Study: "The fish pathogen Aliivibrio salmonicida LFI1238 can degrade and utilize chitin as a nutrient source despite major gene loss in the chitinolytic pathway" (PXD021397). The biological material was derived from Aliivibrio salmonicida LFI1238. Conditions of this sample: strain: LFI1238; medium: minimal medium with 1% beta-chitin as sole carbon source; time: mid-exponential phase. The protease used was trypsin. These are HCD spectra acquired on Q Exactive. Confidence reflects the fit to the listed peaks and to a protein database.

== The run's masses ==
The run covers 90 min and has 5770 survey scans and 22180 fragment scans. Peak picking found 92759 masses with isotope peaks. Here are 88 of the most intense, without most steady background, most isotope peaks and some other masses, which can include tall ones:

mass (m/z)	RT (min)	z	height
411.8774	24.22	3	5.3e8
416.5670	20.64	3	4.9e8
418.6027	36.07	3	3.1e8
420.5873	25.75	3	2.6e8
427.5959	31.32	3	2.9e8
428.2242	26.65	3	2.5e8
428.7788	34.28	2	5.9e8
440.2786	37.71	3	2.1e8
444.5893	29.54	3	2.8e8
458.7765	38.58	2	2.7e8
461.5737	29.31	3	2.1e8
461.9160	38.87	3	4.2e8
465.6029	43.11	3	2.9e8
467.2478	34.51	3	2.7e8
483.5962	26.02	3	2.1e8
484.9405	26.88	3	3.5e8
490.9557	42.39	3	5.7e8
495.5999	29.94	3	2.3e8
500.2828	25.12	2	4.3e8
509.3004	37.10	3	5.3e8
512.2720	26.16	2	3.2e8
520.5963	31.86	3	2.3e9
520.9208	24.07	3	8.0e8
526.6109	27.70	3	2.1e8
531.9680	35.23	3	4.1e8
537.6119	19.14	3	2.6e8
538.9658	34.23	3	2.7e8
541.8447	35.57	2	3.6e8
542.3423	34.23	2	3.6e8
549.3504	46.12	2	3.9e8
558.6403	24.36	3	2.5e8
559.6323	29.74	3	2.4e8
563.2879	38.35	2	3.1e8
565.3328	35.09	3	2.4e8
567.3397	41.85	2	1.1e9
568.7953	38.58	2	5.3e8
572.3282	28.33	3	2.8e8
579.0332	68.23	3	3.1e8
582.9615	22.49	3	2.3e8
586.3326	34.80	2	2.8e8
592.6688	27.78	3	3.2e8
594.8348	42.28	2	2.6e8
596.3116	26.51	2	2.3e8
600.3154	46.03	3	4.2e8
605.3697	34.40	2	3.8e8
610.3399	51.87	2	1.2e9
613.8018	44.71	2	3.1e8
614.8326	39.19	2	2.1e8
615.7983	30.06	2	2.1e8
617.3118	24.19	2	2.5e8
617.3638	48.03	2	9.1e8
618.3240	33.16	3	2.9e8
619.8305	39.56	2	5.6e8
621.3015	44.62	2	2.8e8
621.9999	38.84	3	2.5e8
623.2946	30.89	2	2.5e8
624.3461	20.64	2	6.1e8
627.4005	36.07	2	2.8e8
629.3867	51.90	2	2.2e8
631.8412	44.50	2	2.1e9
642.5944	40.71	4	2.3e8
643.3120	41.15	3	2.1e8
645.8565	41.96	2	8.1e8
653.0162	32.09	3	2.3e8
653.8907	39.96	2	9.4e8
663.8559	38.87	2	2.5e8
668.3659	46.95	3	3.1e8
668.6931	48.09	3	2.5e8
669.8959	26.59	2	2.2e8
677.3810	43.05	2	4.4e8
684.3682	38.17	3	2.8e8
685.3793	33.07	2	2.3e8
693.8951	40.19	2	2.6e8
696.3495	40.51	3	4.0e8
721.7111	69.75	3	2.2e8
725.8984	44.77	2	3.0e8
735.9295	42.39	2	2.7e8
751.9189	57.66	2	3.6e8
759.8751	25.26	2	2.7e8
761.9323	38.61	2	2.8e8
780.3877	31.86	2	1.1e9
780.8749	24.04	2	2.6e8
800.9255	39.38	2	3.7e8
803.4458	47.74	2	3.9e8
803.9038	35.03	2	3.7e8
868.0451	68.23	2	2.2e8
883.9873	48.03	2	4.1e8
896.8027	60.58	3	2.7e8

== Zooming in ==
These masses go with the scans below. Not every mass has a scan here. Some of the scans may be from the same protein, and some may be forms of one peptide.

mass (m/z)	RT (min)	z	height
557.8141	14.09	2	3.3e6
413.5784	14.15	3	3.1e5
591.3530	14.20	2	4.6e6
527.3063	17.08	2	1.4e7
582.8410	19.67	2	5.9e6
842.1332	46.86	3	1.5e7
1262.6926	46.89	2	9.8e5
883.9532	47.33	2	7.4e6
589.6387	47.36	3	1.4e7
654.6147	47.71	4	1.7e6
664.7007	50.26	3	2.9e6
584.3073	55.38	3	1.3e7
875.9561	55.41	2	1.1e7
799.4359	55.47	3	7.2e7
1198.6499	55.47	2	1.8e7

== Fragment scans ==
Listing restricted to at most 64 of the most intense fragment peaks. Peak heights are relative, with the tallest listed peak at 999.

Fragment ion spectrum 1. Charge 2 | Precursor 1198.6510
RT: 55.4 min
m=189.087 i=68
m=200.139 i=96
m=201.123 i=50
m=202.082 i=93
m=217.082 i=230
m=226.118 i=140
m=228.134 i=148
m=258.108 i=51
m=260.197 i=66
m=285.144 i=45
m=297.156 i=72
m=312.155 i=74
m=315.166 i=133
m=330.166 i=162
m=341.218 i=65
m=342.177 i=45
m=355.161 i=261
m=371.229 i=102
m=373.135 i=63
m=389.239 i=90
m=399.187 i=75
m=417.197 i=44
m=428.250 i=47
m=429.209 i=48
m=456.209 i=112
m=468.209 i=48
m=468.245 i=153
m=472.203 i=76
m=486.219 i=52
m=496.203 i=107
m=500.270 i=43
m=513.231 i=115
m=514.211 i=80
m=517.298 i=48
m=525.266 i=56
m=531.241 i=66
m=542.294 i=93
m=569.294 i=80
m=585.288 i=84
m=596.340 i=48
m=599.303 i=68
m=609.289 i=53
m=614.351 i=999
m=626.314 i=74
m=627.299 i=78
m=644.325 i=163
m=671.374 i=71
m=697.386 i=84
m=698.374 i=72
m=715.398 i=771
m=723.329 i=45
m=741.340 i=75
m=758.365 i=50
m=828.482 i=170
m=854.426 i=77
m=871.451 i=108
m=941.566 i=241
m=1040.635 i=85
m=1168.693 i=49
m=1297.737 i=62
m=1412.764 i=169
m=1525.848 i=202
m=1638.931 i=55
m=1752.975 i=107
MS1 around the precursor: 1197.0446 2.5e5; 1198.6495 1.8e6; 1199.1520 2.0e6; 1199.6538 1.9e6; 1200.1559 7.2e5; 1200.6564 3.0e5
Annotation:
260.20: y2
389.24: y3
517.30: y4
614.35: y5
715.40: y6
828.48: y7
941.57: y8
1040.64: y9
1168.69: y10
1297.74: y11
1412.76: y12
1525.85: y13
1638.93: y14
1752.98: y15
217.08: b2
330.17: b3
417.20: b4
531.24: b5
644.33: b6
758.37: b7
871.45: b8
371.23: y3-H2O
500.27: y4-NH3
596.34: y5-H2O
697.39: y6-H2O
698.37: y6-NH3
312.16: b3-H2O
399.19: b4-H2O
513.23: b5-H2O
514.21: b5-NH3
626.31: b6-H2O
627.30: b6-NH3
741.34: b7-NH3
854.43: b8-NH3
189.09: a2
200.14: internal NI-CO
201.12: internal LS
202.08: internal SN
226.12: internal PQ
228.13: internal NI
258.11: internal EQ
297.16: internal LSN-H2O
315.17: internal LSN
341.22: internal INI
342.18: internal NIN
355.16: internal PQE
373.14: internal DEQ
428.25: internal LSNI
429.21: internal SNIN
456.21: internal TPQE
468.25: internal PQEL
472.20: internal DEQV
486.22: internal IDEQ
Possible sequences: {"SELSNINIIDEQVLITPQELK": "very strong, 99%"}
Source protein: Phospho-2-dehydro-3-deoxyheptonate aldolase (aroF, B6EGC3)

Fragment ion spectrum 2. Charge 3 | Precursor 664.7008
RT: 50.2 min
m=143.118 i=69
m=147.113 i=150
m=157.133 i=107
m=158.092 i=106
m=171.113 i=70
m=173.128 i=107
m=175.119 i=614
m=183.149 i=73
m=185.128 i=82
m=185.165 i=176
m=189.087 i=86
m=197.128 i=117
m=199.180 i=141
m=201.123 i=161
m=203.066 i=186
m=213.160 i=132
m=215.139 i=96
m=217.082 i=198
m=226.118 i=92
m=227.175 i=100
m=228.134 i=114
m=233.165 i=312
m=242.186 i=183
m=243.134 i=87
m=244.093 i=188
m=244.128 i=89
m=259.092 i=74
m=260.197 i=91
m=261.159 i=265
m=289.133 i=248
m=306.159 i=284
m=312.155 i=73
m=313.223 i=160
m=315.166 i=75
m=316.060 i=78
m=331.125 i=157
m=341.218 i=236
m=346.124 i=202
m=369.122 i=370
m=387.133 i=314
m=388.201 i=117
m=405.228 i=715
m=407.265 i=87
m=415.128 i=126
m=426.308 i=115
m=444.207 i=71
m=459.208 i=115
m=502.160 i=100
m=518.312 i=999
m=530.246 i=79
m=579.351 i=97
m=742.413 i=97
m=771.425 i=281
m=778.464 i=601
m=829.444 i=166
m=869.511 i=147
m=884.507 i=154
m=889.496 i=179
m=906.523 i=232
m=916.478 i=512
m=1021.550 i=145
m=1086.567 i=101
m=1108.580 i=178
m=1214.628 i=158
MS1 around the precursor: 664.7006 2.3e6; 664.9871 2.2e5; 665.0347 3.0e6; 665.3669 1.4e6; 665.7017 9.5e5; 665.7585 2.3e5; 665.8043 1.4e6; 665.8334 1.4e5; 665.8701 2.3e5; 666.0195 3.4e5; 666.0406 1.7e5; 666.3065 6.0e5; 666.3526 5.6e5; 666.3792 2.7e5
Annotation:
175.12: y1
306.16: y2
405.23: y3
518.31: y4
778.46: y6
906.52: y7
1021.55: y8
1108.58: y9
242.19: b2
313.22: b3
426.31: b4
771.43: b7
884.51: b8
1086.57: b10
1214.63: b11
158.09: y1-NH3
289.13: y2-NH3
388.20: y3-NH3
889.50: y7-NH3
157.13: internal AI-CO
173.13: internal IS-CO
185.13: internal AI
185.17: internal IV-CO
189.09: internal SE-CO
201.12: internal IS
203.07: internal SD
213.16: internal IV
215.14: internal EL-CO
217.08: internal SE
233.17: internal LF-CO
243.13: internal EL
244.09: internal DQ
259.09: internal EE
261.16: internal LF
331.13: internal SDQ
346.12: internal SEE
444.21: internal LSDQ
459.21: internal ISEE
Possible sequences: {"LKAISEELSDQLFIVMR": "very strong, 99%"}
Source protein: Phospho-2-dehydro-3-deoxyheptonate aldolase (aroF, B6EGC3)

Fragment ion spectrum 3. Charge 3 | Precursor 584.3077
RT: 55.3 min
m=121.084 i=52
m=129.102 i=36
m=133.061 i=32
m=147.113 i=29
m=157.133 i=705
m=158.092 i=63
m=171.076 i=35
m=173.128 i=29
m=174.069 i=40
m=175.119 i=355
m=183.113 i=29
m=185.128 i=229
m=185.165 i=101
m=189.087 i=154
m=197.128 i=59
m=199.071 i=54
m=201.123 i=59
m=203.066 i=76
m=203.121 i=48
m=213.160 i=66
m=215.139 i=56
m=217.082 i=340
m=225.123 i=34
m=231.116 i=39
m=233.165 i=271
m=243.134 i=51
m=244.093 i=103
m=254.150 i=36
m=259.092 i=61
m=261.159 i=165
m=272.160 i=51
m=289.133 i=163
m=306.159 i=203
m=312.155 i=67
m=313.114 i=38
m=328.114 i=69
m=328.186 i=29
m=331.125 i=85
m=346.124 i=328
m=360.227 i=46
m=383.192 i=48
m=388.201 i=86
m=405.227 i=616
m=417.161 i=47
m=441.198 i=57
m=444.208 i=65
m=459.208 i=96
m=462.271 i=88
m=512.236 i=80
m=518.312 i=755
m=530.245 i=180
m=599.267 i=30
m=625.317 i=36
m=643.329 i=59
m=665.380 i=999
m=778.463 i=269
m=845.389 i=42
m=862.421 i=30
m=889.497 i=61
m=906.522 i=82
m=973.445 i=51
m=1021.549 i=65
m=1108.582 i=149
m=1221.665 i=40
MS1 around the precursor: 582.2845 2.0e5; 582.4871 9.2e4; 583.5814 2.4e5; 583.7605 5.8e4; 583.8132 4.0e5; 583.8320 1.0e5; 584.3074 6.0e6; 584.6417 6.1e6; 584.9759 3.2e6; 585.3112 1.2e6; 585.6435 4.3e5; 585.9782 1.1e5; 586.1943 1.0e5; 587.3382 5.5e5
Compared with scan 2, this peptide measures about 241.18 Da lighter. Recurring here: scan 2's y1, y2, y3, y4, y6, y7, y8 and y9. Moved by the same mass: that scan's b4 to 185.13 (b2 here), b7 to 530.25 (b5 here), b8 to 643.33 (b6 here), b10 to 845.39 (b8 here), b11 to 973.45 (b9 here).
Annotation:
175.12: y1
306.16: y2
405.23: y3
518.31: y4
665.38: y5
778.46: y6
906.52: y7
1021.55: y8
1108.58: y9
1221.67: y10
185.13: b2
272.16: b3
530.25: b5
643.33: b6
845.39: b8
973.45: b9
158.09: y1-NH3
289.13: y2-NH3
388.20: y3-NH3
889.50: y7-NH3
254.15: b3-H2O
383.19: b4-H2O
512.24: b5-H2O
625.32: b6-H2O
157.13: a2
173.13: internal IS-CO
183.11: internal IS-H2O
185.17: internal IV-CO
189.09: internal SE-CO
199.07: internal SE-H2O
201.12: internal IS
203.07: internal SD
203.12: internal VM-CO
213.16: internal IV
215.14: internal EL-CO
217.08: internal SE
225.12: internal EL-H2O
231.12: internal VM
233.17: internal LF-CO
243.13: internal EL
244.09: internal DQ
259.09: internal EE
261.16: internal LF
313.11: internal SDQ-H2O
328.11: internal SEE-H2O
331.13: internal SDQ
346.12: internal SEE
360.23: internal FIV
444.21: internal LSDQ
459.21: internal ISEE
Possible sequences: {"AISEELSDQLFIVMR": "very strong, 99%"}
Source protein: Phospho-2-dehydro-3-deoxyheptonate aldolase (aroF, B6EGC3)

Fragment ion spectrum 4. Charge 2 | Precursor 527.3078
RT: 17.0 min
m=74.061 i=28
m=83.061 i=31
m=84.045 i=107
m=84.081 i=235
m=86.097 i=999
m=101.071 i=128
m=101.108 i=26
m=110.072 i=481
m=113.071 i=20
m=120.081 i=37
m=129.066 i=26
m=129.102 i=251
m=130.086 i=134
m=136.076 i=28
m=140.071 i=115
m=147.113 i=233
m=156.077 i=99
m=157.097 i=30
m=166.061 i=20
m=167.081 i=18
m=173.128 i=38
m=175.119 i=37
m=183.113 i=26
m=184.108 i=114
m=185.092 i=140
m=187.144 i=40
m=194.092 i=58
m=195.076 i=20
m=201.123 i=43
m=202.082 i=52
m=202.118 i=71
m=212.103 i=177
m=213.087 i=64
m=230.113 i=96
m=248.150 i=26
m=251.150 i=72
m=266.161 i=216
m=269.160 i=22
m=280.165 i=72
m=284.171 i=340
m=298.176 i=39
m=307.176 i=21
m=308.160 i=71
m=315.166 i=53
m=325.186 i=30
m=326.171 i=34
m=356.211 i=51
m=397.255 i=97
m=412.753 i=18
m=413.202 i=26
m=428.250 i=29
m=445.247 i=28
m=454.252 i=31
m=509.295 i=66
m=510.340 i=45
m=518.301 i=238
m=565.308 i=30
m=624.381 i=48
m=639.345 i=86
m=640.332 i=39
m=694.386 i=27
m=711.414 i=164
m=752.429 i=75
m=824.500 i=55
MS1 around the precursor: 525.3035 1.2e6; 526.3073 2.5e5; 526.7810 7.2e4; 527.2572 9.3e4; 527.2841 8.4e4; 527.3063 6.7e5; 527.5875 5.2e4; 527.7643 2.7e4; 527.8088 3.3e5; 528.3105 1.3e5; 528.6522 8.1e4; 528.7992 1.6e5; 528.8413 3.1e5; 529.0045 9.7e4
Annotation:
147.11: y1
284.17: y2
397.26: y3
510.34: y4
624.38: y5
711.41: y6
356.21: y6^2
824.50: y7
412.75: y7^2
230.11: b2
454.25: b8^2
129.10: y1-H2O
130.09: y1-NH3
266.16: y2-H2O
694.39: y6-NH3
212.10: b2-H2O
213.09: b2-NH3
325.19: b3-H2O
326.17: b3-NH3
413.20: b4-NH3
639.35: b6-H2O
640.33: b6-NH3
752.43: b7-H2O
445.25: b8-H2O^2
101.07: a1
202.12: a2
518.30: parent-H2O^2
173.13: internal IS-CO
183.11: internal IS-H2O
201.12: internal IS
202.08: internal SN
251.15: internal IH
315.17: internal ISN
428.25: internal ISNI
74.06: Imm-T
84.05: Imm-Q-NH3
84.08: Imm-K-NH3
86.10: Imm-L/I
101.11: Imm-K
110.07: Imm-H
Possible sequences: {"QTISNIIHK": "very strong, 99%"}
Source protein: Phospho-2-dehydro-3-deoxyheptonate aldolase (aroF, B6EGC3)

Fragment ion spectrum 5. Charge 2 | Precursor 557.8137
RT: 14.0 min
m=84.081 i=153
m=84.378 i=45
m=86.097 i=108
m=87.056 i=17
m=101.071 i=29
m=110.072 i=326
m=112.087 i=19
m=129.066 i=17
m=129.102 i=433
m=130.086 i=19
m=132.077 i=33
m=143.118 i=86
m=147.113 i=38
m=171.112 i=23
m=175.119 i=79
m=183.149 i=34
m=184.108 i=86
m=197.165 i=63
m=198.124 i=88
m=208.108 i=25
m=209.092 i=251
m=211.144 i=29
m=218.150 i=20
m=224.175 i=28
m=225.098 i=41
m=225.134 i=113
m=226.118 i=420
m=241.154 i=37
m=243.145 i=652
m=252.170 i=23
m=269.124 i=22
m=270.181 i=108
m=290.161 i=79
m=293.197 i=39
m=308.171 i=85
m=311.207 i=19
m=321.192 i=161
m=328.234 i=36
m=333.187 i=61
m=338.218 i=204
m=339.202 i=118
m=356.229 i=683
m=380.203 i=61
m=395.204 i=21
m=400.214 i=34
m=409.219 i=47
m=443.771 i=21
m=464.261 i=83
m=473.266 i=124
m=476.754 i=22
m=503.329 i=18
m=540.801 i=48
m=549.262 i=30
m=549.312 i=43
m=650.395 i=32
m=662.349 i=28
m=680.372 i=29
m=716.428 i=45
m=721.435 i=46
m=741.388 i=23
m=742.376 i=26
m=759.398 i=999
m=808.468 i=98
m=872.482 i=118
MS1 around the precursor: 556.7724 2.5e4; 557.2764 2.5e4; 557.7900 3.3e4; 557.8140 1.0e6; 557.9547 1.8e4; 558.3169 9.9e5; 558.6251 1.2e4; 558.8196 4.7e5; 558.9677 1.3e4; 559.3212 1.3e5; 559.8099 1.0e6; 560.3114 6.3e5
Annotation:
175.12: y1
333.19: y3
549.26: y5
662.35: y6
759.40: y7
380.20: y7^2
872.48: y8
243.15: b2
356.23: b3
741.39: y7-H2O
742.38: y7-NH3
225.13: b2-H2O
226.12: b2-NH3
338.22: b3-H2O
339.20: b3-NH3
87.06: a1
328.23: a3
183.15: internal IP-CO
211.14: internal IP
84.08: Imm-K-NH3
86.10: Imm-L/I
112.09: Imm-R-NH3
Possible sequences: {"NKIPLSESAR": "very strong, 99%"}
Source protein: Phospho-2-dehydro-3-deoxyheptonate aldolase (aroF, B6EGC3)

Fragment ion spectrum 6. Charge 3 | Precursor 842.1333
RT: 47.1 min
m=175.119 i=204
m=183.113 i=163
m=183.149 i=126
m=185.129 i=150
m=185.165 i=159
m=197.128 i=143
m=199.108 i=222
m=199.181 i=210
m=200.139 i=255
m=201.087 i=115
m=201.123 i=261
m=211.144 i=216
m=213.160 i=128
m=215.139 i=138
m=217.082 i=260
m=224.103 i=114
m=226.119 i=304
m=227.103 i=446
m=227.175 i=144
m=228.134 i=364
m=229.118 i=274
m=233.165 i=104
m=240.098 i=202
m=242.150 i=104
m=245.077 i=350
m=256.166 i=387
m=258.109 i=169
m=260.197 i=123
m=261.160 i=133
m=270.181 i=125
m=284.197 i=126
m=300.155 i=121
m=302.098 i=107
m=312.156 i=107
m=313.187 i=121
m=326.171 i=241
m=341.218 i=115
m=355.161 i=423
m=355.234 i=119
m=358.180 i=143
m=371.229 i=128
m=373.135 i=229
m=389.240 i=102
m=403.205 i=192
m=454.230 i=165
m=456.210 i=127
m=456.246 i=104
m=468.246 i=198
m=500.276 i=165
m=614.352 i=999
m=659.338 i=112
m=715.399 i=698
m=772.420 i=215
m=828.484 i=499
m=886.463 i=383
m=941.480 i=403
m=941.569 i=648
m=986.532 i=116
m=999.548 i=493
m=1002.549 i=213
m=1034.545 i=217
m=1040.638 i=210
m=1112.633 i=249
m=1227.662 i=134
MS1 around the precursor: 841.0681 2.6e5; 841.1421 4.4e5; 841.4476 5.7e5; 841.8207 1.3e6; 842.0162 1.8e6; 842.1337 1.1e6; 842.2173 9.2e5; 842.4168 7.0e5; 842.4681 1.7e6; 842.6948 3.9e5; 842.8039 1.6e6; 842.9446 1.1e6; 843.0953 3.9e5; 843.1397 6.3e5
Relative to scan 1, this peptide measures about 128.09 Da heavier. Shared peaks include that scan's y2, y3, y5, y6, y7, y8 and y9. Shifted by that mass: scan 1's b5 to 659.34 (b6 here), b6 to 772.42 (b7 here), b7 to 886.46 (b8 here), b8 to 999.55 (b9 here).
Annotation:
260.20: y2
389.24: y3
614.35: y5
715.40: y6
828.48: y7
941.57: y8
1040.64: y9
659.34: b6
772.42: b7
886.46: b8
999.55: b9
500.28: b9^2
1112.63: b10
1227.66: b11
371.23: y3-H2O
199.11: b2-NH3
341.22: internal INI
355.16: internal PQE
373.14: internal DEQ
456.21: internal TPQE
456.25: internal NIID
468.25: internal PQEL
Possible sequences: {"KSELSNINIIDEQVLITPQELK": "very strong, 99%"}
Source protein: Phospho-2-dehydro-3-deoxyheptonate aldolase (aroF, B6EGC3)

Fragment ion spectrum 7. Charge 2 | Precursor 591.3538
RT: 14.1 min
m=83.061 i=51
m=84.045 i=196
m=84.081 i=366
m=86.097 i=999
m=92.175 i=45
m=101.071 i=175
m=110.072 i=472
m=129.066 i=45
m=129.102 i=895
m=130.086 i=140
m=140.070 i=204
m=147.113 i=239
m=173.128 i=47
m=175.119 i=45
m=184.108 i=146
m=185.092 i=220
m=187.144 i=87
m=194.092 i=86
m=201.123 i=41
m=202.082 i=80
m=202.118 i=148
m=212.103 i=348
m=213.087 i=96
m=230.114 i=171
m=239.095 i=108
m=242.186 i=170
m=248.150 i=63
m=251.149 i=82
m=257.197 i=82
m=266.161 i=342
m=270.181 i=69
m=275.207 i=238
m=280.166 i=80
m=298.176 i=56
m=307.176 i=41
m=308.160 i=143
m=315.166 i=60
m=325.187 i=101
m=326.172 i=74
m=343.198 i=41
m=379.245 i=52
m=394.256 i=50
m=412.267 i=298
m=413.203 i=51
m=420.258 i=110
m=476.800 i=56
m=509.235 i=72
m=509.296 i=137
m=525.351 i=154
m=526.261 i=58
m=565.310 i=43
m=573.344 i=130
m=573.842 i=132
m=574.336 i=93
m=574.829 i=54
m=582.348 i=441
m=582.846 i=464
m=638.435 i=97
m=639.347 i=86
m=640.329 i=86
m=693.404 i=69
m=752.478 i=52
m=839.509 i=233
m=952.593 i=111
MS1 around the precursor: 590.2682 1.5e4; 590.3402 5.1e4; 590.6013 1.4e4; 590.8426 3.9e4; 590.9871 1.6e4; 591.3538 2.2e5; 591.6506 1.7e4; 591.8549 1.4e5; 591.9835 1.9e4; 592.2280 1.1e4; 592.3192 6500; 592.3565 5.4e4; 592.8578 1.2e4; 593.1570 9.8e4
Compared with scan 4, this peptide measures about 128.09 Da heavier. The peaks in common include that scan's b2 and y1. Moved by the same mass: that scan's y2 to 412.27 (y3 here), y3 to 525.35 (y4 here), y4 to 638.44 (y5 here), y5 to 752.48 (y6 here), y6 to 839.51 (y7 here).
Annotation:
147.11: y1
275.21: y2
412.27: y3
525.35: y4
638.44: y5
752.48: y6
839.51: y7
420.26: y7^2
952.59: y8
476.80: y8^2
230.11: b2
343.20: b3
129.10: y1-H2O
130.09: y1-NH3
257.20: y2-H2O
394.26: y3-H2O
212.10: b2-H2O
213.09: b2-NH3
325.19: b3-H2O
326.17: b3-NH3
413.20: b4-NH3
526.26: b5-H2O
639.35: b6-H2O
640.33: b6-NH3
509.30: b9-H2O^2
101.07: a1
202.12: a2
582.35: parent-H2O^2
582.85: parent-NH3^2
173.13: internal IS-CO
201.12: internal IS
202.08: internal SN
251.15: internal IH
266.16: internal HK
315.17: internal ISN
379.25: internal IHK
84.05: Imm-Q-NH3
84.08: Imm-K-NH3
86.10: Imm-L/I
110.07: Imm-H
Possible sequences: {"QTISNIIHKK": "very strong, 99%"}
Source protein: Phospho-2-dehydro-3-deoxyheptonate aldolase (aroF, B6EGC3)

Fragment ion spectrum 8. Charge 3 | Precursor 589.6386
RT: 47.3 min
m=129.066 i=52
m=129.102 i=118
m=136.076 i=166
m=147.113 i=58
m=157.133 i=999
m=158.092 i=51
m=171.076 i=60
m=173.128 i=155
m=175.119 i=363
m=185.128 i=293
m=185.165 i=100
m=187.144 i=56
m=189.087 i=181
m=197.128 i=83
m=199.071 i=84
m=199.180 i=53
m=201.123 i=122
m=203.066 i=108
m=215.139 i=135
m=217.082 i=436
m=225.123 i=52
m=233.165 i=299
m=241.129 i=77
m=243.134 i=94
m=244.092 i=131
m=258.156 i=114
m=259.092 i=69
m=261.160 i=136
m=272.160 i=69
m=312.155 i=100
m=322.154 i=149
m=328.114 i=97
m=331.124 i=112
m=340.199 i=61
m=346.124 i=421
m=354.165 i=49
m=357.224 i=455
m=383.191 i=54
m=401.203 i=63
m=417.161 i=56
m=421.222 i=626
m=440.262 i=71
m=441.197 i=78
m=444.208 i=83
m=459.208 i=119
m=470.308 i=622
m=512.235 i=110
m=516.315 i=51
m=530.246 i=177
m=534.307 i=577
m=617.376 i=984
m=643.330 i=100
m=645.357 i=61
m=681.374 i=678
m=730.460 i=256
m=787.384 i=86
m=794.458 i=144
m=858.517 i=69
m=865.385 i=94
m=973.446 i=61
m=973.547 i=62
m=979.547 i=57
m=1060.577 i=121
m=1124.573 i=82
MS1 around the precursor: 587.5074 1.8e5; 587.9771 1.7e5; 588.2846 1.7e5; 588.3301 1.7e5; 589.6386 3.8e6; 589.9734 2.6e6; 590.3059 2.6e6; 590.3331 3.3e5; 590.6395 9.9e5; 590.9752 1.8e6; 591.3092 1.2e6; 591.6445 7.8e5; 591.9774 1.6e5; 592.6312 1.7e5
Relative to scan 3, this peptide measures about 15.99 Da heavier. The peaks in common include that scan's b2, b3, b5, b6, b9 and y1. Moved by the same mass: scan 3's y2 to 322.15, y3 to 421.22, y4 to 534.31, y5 to 681.37, y6 to 794.46.
Annotation:
175.12: y1
322.15: y2
421.22: y3
534.31: y4
681.37: y5
794.46: y6
1124.57: y9
185.13: b2
272.16: b3
401.20: b4
530.25: b5
643.33: b6
973.45: b9
158.09: y1-NH3
258.16: y2-CH4SO
357.22: y3-CH4SO
470.31: y4-CH4SO
617.38: y5-CH4SO
730.46: y6-CH4SO
858.52: y7-CH4SO
973.55: y8-CH4SO
1060.58: y9-CH4SO
383.19: b4-H2O
512.24: b5-H2O
157.13: a2
328.11: internal SEE-H2O
331.12: internal SDQ
346.12: internal SEE
444.21: internal LSDQ
459.21: internal ISEE
Possible sequences: {"AISEELSDQLFIVM(ox)R": "very strong, 99%"}
Source protein: Phospho-2-dehydro-3-deoxyheptonate aldolase (aroF, B6EGC3)

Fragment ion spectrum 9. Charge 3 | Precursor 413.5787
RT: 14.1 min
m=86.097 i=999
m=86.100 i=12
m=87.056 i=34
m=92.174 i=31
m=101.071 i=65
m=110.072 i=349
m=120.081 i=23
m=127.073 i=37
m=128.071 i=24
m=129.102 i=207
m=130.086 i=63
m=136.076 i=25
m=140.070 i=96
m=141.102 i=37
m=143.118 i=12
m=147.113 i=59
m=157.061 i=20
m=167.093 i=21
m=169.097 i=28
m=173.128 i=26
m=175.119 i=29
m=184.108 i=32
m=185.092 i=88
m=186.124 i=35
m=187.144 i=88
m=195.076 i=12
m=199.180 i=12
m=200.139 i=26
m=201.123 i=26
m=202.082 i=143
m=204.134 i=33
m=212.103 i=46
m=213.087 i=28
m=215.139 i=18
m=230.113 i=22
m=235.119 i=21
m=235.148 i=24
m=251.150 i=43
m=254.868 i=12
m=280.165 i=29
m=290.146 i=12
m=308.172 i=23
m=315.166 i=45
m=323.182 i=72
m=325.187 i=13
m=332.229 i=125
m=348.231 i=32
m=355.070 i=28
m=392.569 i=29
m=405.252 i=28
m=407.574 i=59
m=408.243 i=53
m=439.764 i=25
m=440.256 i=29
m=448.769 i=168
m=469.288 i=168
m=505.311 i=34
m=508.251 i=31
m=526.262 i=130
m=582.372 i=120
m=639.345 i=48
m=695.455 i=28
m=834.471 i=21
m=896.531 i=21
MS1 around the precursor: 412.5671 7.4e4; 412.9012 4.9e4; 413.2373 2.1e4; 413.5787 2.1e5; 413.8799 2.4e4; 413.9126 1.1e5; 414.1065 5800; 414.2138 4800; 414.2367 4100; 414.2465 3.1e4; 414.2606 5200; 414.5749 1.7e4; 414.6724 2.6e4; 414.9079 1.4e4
Compared with scan 7, the neutral mass is about 57.02 Da heavier. Shared peaks include that scan's b2 and y1. Moved by the same mass: scan 7's y2 to 332.23, y3 to 469.29, y4 to 582.37, y5 to 695.46, y7 to 896.53.
Annotation:
147.11: y1
332.23: y2
469.29: y3
235.15: y3^2
582.37: y4
695.46: y5
348.23: y5^2
405.25: y6^2
896.53: y7
448.77: y7^2
505.31: y8^2
230.11: b2
129.10: y1-H2O
130.09: y1-NH3
439.76: y7-H2O^2
440.26: y7-NH3^2
212.10: b2-H2O
213.09: b2-NH3
325.19: b3-H2O
526.26: b5-H2O
639.35: b6-H2O
101.07: a1
407.57: parent-H2O^3
173.13: internal IS-CO
187.14: internal TI-CO
201.12: internal IS
202.08: internal SN
215.14: internal TI
251.15: internal IH
315.17: internal ISN
323.18: internal HK(cam)
86.10: Imm-L/I
87.06: Imm-N
110.07: Imm-H
Possible sequences: {"QTISNIIHK(cam)K": "moderate, 75%"}
Source protein: Phospho-2-dehydro-3-deoxyheptonate aldolase (aroF, B6EGC3), if the peptide is right

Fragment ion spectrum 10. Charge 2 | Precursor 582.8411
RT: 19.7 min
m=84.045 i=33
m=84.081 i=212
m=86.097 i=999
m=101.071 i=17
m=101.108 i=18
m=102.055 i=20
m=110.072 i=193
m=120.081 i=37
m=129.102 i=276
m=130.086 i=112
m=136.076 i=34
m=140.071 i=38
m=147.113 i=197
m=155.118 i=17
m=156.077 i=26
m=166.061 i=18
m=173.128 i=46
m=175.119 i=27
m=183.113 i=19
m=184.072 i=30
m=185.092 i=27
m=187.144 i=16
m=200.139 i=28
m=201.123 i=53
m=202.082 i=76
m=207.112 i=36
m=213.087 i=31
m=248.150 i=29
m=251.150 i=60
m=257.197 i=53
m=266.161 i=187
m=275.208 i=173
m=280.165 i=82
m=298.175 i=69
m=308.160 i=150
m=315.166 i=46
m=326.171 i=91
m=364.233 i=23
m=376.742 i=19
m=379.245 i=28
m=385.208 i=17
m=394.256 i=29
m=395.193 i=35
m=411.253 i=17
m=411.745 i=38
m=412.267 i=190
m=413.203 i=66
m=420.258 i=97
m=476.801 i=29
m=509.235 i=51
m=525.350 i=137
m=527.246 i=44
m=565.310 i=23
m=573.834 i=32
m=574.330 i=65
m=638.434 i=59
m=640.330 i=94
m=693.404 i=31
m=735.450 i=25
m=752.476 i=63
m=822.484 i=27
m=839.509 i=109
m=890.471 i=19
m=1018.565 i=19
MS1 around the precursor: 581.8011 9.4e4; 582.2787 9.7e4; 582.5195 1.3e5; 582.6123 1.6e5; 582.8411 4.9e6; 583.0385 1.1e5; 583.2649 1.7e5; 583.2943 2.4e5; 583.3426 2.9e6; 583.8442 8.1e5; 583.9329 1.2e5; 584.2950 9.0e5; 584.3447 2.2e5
Compared with scan 7, this peptide measures about 17.03 Da lighter. Recurring here: that scan's y2, y3, y4, y5, y6, y7, y7^2 and y8^2. Shifted by that mass: that scan's b2 to 213.09, b3 to 326.17.
Annotation:
147.11: y1
275.21: y2
412.27: y3
525.35: y4
638.43: y5
752.48: y6
376.74: y6^2
839.51: y7
420.26: y7^2
476.80: y8^2
213.09: b2
326.17: b3
413.20: b4
527.25: b5
640.33: b6
890.47: b8
1018.57: b9
129.10: y1-H2O
130.09: y1-NH3
257.20: y2-H2O
394.26: y3-H2O
735.45: y6-NH3
822.48: y7-NH3
411.25: y7-H2O^2
411.75: y7-NH3^2
308.16: b3-H2O
395.19: b4-H2O
509.24: b5-H2O
84.05: a1
185.09: a2
298.18: a3
385.21: a4
573.83: parent-H2O^2
574.33: parent-NH3^2
173.13: internal IS-CO
183.11: internal IS-H2O
184.07: internal SN-H2O
201.12: internal IS
202.08: internal SN
251.15: internal IH
266.16: internal HK
315.17: internal ISN
364.23: internal IIH
379.25: internal IHK
84.08: Imm-K-NH3
86.10: Imm-L/I
101.07: Imm-Q
101.11: Imm-K
110.07: Imm-H
Possible sequences: {"(pyro)-QTISNIIHKK": "very strong, 99%"}
Source protein: Phospho-2-dehydro-3-deoxyheptonate aldolase (aroF, B6EGC3)

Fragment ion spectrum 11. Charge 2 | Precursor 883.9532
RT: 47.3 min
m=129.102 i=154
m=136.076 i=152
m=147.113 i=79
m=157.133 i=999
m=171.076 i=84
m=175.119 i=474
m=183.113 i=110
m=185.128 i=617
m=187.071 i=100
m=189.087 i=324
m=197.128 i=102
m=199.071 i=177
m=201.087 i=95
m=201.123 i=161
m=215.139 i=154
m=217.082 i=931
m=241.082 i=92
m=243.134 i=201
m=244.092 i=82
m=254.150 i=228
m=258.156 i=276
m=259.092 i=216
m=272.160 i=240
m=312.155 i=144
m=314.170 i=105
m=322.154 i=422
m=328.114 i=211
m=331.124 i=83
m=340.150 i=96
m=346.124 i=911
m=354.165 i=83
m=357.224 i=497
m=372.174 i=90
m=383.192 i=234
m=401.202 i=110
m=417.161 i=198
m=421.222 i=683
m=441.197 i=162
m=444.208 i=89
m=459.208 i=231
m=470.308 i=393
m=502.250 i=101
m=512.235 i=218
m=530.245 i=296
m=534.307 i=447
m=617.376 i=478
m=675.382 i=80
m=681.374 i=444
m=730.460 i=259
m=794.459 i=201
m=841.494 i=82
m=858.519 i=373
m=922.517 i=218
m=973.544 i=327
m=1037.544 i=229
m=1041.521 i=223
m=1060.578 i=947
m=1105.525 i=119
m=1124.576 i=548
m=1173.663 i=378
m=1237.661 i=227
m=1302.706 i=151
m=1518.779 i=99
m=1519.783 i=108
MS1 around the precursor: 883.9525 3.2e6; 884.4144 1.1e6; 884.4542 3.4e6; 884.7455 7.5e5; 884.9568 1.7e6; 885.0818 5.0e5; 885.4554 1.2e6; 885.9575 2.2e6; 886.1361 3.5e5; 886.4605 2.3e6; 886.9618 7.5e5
Same neutral mass as scan 8, in a different charge state and at about the same time. The peaks in common include scan 8's b5, y1, y2, y3, y4, y5, y6 and y9.
Annotation:
175.12: y1
322.15: y2
421.22: y3
534.31: y4
681.37: y5
794.46: y6
922.52: y7
1037.54: y8
1124.58: y9
1237.66: y10
185.13: b2
272.16: b3
401.20: b4
530.25: b5
258.16: y2-CH4SO
357.22: y3-CH4SO
470.31: y4-CH4SO
617.38: y5-CH4SO
730.46: y6-CH4SO
858.52: y7-CH4SO
973.54: y8-CH4SO
1060.58: y9-CH4SO
1173.66: y10-CH4SO
1302.71: y11-CH4SO
1518.78: y13-CH4SO
254.15: b3-H2O
383.19: b4-H2O
512.24: b5-H2O
157.13: a2
502.25: a5
328.11: internal SEE-H2O
331.12: internal SDQ
346.12: internal SEE
354.17: internal EEL-H2O
372.17: internal EEL
444.21: internal LSDQ
459.21: internal ISEE
1519.78: y13-CH4SO+i
Possible sequences: {"AISEELSDQLFIVM(ox)R": "very strong, 99%"}
Source protein: Phospho-2-dehydro-3-deoxyheptonate aldolase (aroF, B6EGC3)

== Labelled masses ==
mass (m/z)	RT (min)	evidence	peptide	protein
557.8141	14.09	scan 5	NKIPLSESAR	aroF
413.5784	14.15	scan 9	QTISNIIHK(cam)K (uncertain)	aroF, if the peptide is right
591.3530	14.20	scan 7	QTISNIIHKK	aroF
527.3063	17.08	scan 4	QTISNIIHK	aroF
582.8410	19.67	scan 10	(pyro)-QTISNIIHKK	aroF
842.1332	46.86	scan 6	KSELSNINIIDEQVLITPQELK	aroF
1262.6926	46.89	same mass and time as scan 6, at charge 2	KSELSNINIIDEQVLITPQELK	aroF
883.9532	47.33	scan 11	AISEELSDQLFIVM(ox)R	aroF
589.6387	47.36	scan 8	AISEELSDQLFIVM(ox)R	aroF
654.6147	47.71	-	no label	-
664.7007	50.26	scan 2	LKAISEELSDQLFIVMR	aroF
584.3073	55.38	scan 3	AISEELSDQLFIVMR	aroF
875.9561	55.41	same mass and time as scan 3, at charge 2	AISEELSDQLFIVMR	aroF
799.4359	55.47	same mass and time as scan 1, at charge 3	SELSNINIIDEQVLITPQELK	aroF
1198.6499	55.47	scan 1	SELSNINIIDEQVLITPQELK	aroF

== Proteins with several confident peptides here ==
- Scans 1, 2, 3, 4, 5, 6, 7, 8, 10 and 11: 7 peptides of Phospho-2-dehydro-3-deoxyheptonate aldolase (aroF, B6EGC3). These scans cover residues 3-34, 42-51 and 77-93 of its 357 residues. Scan 9 may belong here too.